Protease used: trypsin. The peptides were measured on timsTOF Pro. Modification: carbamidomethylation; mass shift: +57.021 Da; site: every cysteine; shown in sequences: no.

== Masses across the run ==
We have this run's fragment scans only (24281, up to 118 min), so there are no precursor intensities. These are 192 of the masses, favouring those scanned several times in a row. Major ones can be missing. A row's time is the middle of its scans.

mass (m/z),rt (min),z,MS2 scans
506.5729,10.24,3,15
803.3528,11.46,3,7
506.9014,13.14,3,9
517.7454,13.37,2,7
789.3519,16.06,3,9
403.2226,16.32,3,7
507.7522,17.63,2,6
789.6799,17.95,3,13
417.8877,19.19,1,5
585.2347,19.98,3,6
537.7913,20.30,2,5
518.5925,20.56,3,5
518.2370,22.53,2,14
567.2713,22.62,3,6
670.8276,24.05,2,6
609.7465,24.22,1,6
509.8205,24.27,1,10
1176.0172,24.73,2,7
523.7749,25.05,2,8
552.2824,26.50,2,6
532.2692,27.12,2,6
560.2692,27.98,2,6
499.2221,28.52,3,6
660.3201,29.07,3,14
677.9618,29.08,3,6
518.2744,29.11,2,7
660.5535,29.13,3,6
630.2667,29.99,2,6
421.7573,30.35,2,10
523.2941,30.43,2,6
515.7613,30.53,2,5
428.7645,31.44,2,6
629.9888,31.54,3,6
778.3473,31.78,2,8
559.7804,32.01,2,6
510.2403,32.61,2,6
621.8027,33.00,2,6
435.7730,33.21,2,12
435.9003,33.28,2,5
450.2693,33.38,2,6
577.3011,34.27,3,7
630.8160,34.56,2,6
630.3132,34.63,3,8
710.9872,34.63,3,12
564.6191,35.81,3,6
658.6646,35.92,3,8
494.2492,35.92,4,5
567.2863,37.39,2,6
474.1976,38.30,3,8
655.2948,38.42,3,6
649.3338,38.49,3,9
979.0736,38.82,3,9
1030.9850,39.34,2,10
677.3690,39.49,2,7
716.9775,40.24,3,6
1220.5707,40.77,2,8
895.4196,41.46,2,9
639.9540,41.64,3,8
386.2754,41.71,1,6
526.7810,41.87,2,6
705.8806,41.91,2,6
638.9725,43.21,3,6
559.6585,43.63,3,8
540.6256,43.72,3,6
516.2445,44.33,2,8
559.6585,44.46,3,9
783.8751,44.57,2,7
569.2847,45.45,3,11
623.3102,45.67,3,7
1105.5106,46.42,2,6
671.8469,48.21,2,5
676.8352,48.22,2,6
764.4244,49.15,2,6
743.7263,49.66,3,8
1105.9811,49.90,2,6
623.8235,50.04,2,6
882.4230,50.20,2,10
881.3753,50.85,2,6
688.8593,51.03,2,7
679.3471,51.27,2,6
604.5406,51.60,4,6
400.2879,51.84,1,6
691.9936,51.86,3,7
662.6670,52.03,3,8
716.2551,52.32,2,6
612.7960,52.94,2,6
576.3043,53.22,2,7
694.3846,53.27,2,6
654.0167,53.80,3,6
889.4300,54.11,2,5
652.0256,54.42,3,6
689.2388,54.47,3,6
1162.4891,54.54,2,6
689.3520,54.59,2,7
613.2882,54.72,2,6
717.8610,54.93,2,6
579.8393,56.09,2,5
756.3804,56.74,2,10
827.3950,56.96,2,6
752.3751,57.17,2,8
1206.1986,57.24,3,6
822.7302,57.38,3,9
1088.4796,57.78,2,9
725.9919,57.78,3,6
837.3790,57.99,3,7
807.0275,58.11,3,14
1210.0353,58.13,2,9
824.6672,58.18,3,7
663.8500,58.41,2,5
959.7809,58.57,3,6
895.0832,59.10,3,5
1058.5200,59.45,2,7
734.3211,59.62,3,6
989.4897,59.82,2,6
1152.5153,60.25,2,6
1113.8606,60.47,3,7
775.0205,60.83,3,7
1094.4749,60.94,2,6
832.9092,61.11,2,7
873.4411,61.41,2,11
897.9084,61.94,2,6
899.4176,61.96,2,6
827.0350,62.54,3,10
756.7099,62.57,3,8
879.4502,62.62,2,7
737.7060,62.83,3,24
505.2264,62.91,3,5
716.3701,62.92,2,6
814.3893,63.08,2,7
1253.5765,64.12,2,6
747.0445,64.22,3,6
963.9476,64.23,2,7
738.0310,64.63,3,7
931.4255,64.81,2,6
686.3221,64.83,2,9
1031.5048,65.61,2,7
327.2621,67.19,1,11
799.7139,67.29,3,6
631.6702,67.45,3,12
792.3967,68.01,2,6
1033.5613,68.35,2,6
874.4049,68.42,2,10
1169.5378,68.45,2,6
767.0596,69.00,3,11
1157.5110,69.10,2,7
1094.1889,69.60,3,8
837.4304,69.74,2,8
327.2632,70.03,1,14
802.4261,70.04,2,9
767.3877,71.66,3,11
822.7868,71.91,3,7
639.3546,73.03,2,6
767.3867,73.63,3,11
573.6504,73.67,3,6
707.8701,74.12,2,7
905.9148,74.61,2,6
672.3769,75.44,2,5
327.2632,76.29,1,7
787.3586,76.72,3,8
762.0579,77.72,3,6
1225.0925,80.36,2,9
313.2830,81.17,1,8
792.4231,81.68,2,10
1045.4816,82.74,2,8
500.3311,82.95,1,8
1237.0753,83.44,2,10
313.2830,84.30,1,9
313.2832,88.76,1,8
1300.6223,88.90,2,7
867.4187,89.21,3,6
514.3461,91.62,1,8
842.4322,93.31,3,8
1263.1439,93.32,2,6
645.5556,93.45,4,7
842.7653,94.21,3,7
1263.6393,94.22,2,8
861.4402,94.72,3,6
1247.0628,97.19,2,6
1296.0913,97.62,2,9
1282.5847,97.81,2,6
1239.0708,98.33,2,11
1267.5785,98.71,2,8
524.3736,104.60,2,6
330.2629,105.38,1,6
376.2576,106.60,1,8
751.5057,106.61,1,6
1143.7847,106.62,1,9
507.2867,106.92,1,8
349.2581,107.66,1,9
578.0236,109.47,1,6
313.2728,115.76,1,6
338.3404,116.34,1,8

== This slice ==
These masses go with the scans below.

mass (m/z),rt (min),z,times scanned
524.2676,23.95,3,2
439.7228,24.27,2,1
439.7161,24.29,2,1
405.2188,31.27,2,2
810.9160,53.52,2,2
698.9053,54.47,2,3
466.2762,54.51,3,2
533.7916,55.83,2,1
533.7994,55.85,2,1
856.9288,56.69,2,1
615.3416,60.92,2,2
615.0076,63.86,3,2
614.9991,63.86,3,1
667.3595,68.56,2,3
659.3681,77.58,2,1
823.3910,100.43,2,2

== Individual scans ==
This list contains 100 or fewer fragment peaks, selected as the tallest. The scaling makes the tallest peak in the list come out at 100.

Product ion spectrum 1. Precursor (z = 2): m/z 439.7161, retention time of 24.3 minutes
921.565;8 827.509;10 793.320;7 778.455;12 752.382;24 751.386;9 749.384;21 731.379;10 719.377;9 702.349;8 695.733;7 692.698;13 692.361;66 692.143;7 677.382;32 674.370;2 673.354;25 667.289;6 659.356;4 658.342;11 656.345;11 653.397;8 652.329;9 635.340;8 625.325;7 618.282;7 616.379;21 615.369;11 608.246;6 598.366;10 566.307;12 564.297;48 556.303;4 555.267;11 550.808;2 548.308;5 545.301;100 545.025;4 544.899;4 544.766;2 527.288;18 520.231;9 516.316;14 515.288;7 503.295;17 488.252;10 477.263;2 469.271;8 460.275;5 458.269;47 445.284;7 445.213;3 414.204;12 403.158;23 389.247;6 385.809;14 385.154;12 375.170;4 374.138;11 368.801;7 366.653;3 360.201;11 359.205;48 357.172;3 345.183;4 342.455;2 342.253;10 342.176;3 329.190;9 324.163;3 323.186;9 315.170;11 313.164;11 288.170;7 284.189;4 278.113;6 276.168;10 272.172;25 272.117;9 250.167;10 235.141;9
Peptide matches:
- EGFSVSPR | high
Annotated peaks:
ion	m/z
y2	272.172
y3-NH3	342.176
y3	359.205
b4-H2O	403.158
y4	458.269
b5	520.231
y5-H2O	527.288
y5	545.301
y6-H2O	674.370
y6	692.361
y7-H2O	731.379
y7	749.384

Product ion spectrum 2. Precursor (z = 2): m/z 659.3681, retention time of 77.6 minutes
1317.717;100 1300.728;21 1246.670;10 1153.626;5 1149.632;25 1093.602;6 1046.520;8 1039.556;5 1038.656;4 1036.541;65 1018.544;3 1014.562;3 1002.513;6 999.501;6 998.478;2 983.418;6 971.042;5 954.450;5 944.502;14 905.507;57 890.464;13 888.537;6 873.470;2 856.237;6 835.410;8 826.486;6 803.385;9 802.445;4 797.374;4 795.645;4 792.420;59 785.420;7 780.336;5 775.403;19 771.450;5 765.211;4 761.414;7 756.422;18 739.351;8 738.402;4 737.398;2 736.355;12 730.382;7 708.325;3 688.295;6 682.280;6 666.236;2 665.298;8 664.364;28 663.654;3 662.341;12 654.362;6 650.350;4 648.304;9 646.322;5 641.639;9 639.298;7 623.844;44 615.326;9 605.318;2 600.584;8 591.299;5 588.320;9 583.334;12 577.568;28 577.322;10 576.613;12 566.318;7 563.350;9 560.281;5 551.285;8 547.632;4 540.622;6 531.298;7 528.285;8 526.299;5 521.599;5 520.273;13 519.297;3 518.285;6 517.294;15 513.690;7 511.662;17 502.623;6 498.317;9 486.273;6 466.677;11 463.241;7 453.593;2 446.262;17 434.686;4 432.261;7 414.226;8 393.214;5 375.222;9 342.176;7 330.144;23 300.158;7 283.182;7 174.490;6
Peptide matches:
- APLMLQFAALDK | high
Annotated peaks:
ion	m/z
y3	375.222
y4	446.262
internal LMLQ	486.273
y5	517.294
b5	526.299
y10-H2O 2+	566.318
y11-NH3 2+	615.326
y11 2+	623.844
precursor-H2O 2+	650.350
b6	654.362
y6	664.364
y7-NH3	775.403
y7	792.420
y8	905.507
y9-H2O	1018.544
y9	1036.541
b10-NH3	1039.556
y10	1149.632
y11	1246.670
precursor	1317.717

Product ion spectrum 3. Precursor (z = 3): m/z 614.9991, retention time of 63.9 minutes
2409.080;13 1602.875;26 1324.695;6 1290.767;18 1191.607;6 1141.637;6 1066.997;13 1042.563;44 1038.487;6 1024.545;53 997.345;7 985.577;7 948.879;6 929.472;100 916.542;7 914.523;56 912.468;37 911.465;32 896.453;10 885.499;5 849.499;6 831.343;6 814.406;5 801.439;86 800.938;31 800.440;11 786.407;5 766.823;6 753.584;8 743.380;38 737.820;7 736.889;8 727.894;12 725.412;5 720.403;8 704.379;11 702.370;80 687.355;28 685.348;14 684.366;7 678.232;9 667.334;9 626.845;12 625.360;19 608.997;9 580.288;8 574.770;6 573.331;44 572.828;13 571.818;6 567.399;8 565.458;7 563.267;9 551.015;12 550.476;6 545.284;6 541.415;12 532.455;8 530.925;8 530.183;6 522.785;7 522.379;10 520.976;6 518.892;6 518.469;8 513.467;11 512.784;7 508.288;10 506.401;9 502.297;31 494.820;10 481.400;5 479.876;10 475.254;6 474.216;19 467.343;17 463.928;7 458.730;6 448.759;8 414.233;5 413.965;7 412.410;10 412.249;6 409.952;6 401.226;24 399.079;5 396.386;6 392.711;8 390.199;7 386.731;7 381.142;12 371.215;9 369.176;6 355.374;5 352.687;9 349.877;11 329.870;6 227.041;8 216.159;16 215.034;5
Peptide matches:
- ELFTRGGPAIVEALQNK | high
Annotated peaks:
ion	m/z
b6 2+	352.687
b3	390.199
y7-NH3 2+	392.711
y7 2+	401.226
y8-H2O 2+	448.759
y4	502.297
b10-H2O 2+	512.784
y5	573.331
precursor-H2O 3+	608.997
b12-H2O 2+	626.845
y6-H2O	684.366
y6-NH3	685.348
b6-NH3	687.355
y6	702.370
b6	704.379
b14 2+	727.894
b7-H2O	743.380
y15 2+	800.938
y7	801.439
b9-H2O	911.465
b9-NH3	912.468
y8	914.523
b9	929.472
y9	985.577
b10-H2O	1024.545
b10	1042.563
b11	1141.637
b13-NH3	1324.695

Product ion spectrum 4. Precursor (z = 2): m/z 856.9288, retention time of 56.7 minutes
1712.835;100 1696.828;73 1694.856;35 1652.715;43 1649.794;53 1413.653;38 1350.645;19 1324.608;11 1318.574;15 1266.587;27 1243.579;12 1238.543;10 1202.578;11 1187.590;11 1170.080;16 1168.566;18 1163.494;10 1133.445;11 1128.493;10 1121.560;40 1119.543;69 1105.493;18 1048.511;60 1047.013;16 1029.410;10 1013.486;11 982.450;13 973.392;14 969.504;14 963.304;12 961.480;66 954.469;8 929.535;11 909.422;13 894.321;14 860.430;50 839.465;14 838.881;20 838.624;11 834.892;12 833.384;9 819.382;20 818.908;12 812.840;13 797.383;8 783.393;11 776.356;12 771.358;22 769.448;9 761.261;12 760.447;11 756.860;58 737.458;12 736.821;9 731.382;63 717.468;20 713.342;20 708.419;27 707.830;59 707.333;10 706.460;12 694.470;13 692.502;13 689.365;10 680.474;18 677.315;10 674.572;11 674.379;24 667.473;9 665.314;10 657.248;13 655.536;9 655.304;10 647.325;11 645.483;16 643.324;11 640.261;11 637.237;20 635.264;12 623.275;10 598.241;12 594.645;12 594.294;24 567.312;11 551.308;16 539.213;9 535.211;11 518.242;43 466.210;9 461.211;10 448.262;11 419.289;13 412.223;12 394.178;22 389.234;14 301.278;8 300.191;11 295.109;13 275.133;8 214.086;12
Peptide matches:
- SIVFM(ox)ASTEGGVEIEK | high
Annotated peaks:
ion	m/z
b3	300.191
y3	389.234
internal VFM(ox)	394.178
b5	594.294
b6-H2O	647.325
y6	674.379
y13 2+	707.333
y7	731.382
y14 2+	756.860
y8	860.430
y9	961.480
b9	982.450
y10	1048.511
y11	1119.543
y12-CH4SO	1202.578
y12	1266.587
b13	1324.608
y13	1413.653
precursor	1712.835

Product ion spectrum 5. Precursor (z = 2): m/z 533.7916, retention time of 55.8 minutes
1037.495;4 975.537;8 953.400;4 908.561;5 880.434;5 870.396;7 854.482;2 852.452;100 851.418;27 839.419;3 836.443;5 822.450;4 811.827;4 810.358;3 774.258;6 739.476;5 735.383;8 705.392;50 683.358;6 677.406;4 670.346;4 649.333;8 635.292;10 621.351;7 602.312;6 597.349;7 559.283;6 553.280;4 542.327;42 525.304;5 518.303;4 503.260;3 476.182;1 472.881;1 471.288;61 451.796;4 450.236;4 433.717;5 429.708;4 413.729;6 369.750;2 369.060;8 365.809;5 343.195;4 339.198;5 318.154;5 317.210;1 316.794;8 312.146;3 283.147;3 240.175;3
Peptide matches:
- TLFYAPGLGK | fairly high
Annotated peaks:
ion	m/z
y5	471.288
y6-NH3	525.304
y6	542.327
y7	705.392
y8	852.452

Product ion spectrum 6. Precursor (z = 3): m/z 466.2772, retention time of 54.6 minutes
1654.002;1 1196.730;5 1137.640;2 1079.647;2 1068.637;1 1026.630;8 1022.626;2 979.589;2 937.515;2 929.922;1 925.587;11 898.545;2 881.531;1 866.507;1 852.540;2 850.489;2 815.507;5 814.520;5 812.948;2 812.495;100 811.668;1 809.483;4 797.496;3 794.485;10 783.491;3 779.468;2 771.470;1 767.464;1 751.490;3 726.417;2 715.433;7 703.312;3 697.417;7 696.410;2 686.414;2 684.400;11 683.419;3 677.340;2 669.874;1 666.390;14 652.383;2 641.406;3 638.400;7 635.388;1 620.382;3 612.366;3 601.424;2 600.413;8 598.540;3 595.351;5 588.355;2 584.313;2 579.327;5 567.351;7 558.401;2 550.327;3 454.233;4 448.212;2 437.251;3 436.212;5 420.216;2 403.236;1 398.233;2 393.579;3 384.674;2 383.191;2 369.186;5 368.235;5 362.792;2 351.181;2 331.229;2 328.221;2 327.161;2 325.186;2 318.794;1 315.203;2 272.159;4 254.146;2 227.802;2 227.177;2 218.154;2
Peptide matches:
- EAGLTIPDRLIAK | high
Annotated peaks:
ion	m/z
y2	218.154
internal GLT	272.159
internal LTI	328.221
y3	331.229
internal PDR	369.186
y7-NH3 2+	398.233
b5-H2O	454.233
internal PDRLI	595.351
y5	600.413
internal PDRLIA	666.390
y6	715.433
y7-H2O	794.485
y7	812.495
y8	925.587
y9	1026.630
y11	1196.730

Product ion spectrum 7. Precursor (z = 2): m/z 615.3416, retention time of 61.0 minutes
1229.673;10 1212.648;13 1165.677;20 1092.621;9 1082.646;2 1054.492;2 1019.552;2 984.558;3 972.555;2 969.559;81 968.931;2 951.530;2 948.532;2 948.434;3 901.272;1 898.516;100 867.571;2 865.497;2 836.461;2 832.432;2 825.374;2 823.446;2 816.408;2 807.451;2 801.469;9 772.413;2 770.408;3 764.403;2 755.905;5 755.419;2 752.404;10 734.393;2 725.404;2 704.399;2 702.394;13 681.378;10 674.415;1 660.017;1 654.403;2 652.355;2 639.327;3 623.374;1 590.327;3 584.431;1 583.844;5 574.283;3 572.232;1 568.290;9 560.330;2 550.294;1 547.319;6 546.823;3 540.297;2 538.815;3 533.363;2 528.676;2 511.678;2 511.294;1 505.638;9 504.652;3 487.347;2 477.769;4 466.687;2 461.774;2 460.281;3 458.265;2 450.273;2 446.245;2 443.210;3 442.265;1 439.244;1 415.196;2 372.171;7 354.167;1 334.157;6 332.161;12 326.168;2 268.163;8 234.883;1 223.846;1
Peptide matches:
- M(ox)IAPVLEEIAK | high
Annotated peaks:
ion	m/z
b3-CH4SO	268.163
b3	332.161
y4-H2O	442.265
internal EEIA	443.210
y4	460.281
internal PVLEEI	681.378
y6	702.394
b7-H2O	752.404
b7	770.408
y7	801.469
y8	898.516
b9-CH4SO	948.532
y9	969.559
y10	1082.646
precursor	1229.673

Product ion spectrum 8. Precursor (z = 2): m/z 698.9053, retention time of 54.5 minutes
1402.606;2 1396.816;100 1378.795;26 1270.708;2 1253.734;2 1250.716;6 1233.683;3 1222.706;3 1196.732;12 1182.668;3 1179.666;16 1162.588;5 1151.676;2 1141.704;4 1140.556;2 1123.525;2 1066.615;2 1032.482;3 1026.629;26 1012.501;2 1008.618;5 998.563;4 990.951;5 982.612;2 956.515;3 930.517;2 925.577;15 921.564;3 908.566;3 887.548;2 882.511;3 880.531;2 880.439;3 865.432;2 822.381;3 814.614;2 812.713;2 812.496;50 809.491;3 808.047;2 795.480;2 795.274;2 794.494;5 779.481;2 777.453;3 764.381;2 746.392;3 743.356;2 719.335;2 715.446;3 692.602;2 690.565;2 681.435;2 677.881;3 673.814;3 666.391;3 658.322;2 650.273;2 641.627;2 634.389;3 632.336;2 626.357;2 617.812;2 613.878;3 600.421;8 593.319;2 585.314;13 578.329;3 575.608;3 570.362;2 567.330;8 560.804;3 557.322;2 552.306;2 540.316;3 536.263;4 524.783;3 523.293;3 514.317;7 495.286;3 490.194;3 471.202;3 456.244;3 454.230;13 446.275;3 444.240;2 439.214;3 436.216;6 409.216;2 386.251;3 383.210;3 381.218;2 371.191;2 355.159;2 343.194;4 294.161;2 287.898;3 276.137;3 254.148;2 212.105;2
Same neutral mass as scan 6, in a different charge state and at about the same time. Shared peaks include scan 6's y5, y6, y7, y8, y9 and y11.
Peptide matches:
- EAGLTIPDRLIAK | high
Annotated peaks:
ion	m/z
a4	343.194
b4	371.191
b5-H2O	454.230
b10-H2O 2+	524.783
y10 2+	570.362
b6	585.314
y5	600.421
y12 2+	634.389
internal PDRLIA	666.391
y6	715.446
y7-H2O	794.494
y7-NH3	795.480
y7	812.496
y8-NH3	908.566
y8	925.577
y9-H2O	1008.618
y9	1026.629
a11	1151.676
b11	1179.666
y11	1196.732
a12	1222.706
b12-NH3	1233.683
b12	1250.716
precursor	1396.816

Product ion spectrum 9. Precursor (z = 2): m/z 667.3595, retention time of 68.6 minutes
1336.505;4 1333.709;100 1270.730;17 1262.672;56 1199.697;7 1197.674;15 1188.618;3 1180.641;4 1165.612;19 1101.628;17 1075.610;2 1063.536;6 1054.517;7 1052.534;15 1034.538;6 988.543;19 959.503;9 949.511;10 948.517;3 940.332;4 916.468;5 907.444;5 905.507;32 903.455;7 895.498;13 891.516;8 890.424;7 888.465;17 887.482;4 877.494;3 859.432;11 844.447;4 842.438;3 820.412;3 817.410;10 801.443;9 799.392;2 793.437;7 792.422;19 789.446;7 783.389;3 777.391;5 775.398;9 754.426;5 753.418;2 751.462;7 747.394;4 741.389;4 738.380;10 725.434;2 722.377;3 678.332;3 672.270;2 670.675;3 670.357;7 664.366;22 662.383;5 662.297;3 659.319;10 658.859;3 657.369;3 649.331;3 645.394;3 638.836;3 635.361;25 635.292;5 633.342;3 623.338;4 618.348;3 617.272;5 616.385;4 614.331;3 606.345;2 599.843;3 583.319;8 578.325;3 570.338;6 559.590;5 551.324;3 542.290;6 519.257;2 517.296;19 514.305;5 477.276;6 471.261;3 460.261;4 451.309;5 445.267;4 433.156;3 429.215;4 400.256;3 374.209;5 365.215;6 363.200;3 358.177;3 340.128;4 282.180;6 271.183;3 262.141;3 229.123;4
Against scan 2, the neutral mass is about 15.98 Da heavier. Shared peaks include scan 2's y5, y6, y7 and y8. Moved by the same mass: scan 2's b5 to 542.290, b6 to 670.357, y9 to 1052.534, y10 to 1165.612, y11 to 1262.672.
Peptide matches:
- APLM(ox)LQFAALDK | high
Annotated peaks:
ion	m/z
y2	262.141
b3	282.180
internal PLM(ox)	358.177
b4-CH4SO	365.215
internal LM(ox)L	374.209
b4	429.215
internal PLM(ox)L	471.261
a5	514.305
y5	517.296
b5	542.290
y10 2+	583.319
y11-NH3 2+	623.338
precursor-CH4SO 2+	635.361
precursor-NH3 2+	658.859
y6	664.366
b6	670.357
y7-NH3	775.398
y7	792.422
y8-H2O	887.482
b8	888.465
b9-CH4SO	895.498
y8	905.507
b9	959.503
y9-CH4SO	988.543
y9-H2O	1034.538
y9	1052.534
y10-CH4SO	1101.628
y10	1165.612
y11	1262.672
precursor	1333.709

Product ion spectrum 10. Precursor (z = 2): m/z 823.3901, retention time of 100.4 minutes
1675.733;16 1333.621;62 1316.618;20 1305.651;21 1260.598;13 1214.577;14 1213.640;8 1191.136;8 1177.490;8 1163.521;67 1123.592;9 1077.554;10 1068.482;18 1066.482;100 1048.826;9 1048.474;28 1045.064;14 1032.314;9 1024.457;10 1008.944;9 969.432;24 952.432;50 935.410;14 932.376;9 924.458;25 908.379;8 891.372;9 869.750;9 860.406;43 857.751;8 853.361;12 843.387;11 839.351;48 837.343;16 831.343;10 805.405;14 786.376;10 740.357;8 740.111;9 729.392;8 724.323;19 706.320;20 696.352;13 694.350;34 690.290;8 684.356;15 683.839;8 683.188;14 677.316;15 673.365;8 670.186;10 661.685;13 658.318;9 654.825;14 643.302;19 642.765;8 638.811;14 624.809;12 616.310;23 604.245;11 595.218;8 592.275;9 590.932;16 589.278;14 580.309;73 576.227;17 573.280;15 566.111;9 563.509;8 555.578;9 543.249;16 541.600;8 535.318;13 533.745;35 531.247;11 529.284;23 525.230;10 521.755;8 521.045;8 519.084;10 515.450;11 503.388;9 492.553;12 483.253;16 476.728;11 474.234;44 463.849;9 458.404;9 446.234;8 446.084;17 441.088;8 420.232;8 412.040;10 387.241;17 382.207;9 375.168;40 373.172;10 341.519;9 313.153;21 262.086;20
Peptide matches:
- NM(ox)LVSYDINPLGFF | high
Annotated peaks:
ion	m/z
b2	262.086
y2	313.153
b3	375.168
internal NPLG	382.207
b4	474.234
y4	483.253
b5-H2O	543.249
y5	580.309
y6-NH3	677.316
y6	694.350
b6-H2O	706.320
b6	724.323
b7	839.351
b8-NH3	935.410
b8	952.432
b9-H2O	1048.474
b9	1066.482
y9-NH3	1068.482
b10	1163.521
b12-NH3	1316.618
b12	1333.621

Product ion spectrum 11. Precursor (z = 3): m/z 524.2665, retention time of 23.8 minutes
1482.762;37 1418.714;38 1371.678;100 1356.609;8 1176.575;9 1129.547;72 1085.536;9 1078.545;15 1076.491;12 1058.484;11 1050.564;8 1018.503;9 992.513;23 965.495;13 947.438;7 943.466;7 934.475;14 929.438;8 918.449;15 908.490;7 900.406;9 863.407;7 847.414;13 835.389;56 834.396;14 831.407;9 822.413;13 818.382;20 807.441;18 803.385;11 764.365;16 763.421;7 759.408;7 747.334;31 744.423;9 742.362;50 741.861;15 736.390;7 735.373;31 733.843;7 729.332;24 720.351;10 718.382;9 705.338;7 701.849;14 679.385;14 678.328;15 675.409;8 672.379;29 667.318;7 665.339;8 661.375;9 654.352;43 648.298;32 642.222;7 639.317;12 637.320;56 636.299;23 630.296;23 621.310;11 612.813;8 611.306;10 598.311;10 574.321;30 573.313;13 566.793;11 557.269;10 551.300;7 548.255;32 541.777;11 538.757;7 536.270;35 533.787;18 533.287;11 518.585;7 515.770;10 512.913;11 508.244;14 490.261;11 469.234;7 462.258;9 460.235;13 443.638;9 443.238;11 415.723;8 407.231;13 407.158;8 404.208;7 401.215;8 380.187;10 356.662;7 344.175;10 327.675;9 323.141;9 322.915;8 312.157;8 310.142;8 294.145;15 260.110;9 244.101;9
Peptide matches:
- AQLEHGQAVTELM(ox)K | high
Annotated peaks:
ion	m/z
y2	294.145
b6-NH3 2+	310.142
y3	407.231
precursor-NH3 3+	518.585
y4	536.270
b6	636.299
y5	637.320
b12 2+	639.317
y6-H2O	718.382
y6	736.390
y13-NH3 2+	741.861
b7-NH3	747.334
b7	764.365
y7	807.441
b8-NH3	818.382
y8-NH3	918.449
b9	934.475
y9	992.513
b10-NH3	1018.503
y10	1129.547
y12	1371.678

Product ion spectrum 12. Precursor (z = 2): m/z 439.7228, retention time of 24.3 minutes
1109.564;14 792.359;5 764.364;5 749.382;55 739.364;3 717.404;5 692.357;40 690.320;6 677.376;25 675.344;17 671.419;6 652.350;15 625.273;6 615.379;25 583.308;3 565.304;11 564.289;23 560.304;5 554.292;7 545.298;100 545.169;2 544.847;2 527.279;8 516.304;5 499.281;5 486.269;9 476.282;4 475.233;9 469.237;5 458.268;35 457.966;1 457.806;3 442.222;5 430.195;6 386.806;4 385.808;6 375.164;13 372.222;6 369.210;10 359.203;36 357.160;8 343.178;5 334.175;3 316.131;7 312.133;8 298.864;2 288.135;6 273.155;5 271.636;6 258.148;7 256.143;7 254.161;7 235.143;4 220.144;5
Same precursor as scan 1 and at about the same time. Recurring here: that scan's y3, y4, y5, y6 and y7.
Peptide matches:
- EGFSVSPR | fairly high
Annotated peaks:
ion	m/z
y2-H2O	254.161
y5 2+	273.155
b3-H2O	316.131
internal FSV	334.175
y3	359.203
y4	458.268
y5-H2O	527.279
y5	545.298
y6-NH3	675.344
y6	692.357
y7	749.382

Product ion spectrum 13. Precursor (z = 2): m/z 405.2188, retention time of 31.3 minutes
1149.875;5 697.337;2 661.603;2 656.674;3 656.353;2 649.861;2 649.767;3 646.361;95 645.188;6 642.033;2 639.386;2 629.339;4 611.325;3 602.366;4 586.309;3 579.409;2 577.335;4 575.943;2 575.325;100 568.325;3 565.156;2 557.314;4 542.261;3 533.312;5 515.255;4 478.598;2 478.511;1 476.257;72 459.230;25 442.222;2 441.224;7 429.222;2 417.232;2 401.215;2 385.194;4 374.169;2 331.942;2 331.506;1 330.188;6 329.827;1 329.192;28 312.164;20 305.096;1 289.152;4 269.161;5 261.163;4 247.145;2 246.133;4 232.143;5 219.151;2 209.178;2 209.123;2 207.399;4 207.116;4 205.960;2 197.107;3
Peptide matches:
- YAVFPGR | high
Annotated peaks:
ion	m/z
y3-NH3	312.164
y3	329.192
internal VFPG	401.215
y4-NH3	459.230
y4	476.257
y5	575.325
y6-NH3	629.339
y6	646.361

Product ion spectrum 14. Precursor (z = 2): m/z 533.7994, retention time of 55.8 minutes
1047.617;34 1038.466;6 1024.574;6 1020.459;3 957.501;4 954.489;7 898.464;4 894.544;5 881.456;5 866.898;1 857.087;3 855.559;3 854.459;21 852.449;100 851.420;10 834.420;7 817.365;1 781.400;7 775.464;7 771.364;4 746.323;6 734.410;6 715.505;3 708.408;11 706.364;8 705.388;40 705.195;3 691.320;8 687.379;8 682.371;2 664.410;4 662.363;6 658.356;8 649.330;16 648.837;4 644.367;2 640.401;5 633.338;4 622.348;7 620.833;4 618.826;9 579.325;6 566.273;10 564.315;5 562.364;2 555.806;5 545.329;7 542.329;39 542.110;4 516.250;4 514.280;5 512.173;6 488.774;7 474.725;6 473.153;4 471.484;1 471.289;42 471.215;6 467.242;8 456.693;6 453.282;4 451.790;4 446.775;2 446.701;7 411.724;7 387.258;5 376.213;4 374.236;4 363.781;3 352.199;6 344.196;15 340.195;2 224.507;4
Same precursor as scan 5 and at about the same time. Recurring here: that scan's y5, y6, y7 and y8.
Peptide matches:
- TLFYAPGLGK | high
Annotated peaks:
ion	m/z
b3-H2O	344.196
y4	374.236
y5	471.289
y6	542.329
y7	705.388
y8	852.449

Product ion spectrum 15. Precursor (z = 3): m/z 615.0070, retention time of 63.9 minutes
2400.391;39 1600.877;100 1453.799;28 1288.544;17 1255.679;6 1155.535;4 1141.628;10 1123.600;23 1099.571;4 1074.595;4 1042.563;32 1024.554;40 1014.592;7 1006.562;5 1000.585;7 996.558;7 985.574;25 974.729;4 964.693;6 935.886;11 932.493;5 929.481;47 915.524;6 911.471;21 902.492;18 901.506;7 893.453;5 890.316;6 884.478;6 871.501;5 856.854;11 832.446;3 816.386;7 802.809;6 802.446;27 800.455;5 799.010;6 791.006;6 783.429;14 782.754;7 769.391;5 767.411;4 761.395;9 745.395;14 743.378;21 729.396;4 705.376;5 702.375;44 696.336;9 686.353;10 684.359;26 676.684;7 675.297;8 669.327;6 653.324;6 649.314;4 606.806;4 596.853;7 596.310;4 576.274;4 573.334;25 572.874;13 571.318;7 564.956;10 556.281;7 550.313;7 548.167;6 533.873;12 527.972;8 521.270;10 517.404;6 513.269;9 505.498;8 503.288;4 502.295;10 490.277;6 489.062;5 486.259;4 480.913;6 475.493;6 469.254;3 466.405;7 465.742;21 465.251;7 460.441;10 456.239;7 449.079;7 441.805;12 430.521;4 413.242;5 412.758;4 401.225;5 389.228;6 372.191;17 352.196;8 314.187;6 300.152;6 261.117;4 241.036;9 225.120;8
Same precursor as scan 3 and at about the same time. The peaks in common include that scan's b9, b10, b11, y4, y5, y6, y7 2+ and y9.
Peptide matches:
- ELFTRGGPAIVEALQNK | high
Annotated peaks:
ion	m/z
b2-H2O	225.120
internal VEA	300.152
b3-H2O	372.191
y7 2+	401.225
b9-H2O 2+	456.239
b9 2+	465.251
y4	502.295
b10-NH3 2+	513.269
b11 2+	571.318
y5	573.334
y6-H2O	684.359
b6-H2O	686.353
y6	702.375
b7-H2O	743.378
b7	761.395
y7-H2O	783.429
b9-H2O	911.471
b9	929.481
y9	985.574
b10-H2O	1024.554
b10	1042.563
b11	1141.628
y14	1453.799
y15	1600.877

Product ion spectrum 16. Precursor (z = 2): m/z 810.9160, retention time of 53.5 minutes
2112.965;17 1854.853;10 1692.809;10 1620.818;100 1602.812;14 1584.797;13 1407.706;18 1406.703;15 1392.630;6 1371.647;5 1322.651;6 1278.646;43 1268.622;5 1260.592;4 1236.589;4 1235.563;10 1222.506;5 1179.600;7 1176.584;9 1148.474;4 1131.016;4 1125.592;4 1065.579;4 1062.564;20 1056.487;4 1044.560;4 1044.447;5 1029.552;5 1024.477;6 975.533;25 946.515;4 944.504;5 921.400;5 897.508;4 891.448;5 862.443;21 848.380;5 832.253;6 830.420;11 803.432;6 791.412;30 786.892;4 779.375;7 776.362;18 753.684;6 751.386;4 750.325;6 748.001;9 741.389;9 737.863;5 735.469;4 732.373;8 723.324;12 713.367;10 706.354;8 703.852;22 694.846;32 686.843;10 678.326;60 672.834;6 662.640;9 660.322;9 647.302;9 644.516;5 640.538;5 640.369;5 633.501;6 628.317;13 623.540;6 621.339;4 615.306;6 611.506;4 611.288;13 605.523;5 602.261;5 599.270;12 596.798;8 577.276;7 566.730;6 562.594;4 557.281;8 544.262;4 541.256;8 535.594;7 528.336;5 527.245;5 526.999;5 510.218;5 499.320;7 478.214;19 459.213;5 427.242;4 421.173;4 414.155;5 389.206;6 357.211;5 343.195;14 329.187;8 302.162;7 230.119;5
Peptide matches:
- TIQTDSLAITVDDTK | high
Annotated peaks:
ion	m/z
b3	343.195
y4	478.214
b5-H2O	541.256
y5	577.276
y6-H2O	660.322
y6	678.326
y13-H2O 2+	694.846
y13 2+	703.852
b7-H2O	741.389
y14-H2O 2+	751.386
y7	791.412
b8	830.420
y8	862.443
y9	975.533
b10	1044.560
y10	1062.564
y12	1278.646
y13	1406.703
y13 isotope	1407.706
precursor	1620.818

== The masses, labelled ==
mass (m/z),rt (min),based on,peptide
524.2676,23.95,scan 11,AQLEHGQAVTELM(ox)K
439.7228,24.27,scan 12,EGFSVSPR
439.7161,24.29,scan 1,EGFSVSPR
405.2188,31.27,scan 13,YAVFPGR
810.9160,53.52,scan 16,TIQTDSLAITVDDTK
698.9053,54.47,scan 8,EAGLTIPDRLIAK
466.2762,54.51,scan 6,EAGLTIPDRLIAK
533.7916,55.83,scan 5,TLFYAPGLGK
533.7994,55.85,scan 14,TLFYAPGLGK
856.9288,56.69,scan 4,SIVFM(ox)ASTEGGVEIEK
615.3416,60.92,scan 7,M(ox)IAPVLEEIAK
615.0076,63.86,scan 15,ELFTRGGPAIVEALQNK
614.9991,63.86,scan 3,ELFTRGGPAIVEALQNK
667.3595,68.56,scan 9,APLM(ox)LQFAALDK
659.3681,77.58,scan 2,APLMLQFAALDK
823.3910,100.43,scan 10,NM(ox)LVSYDINPLGFF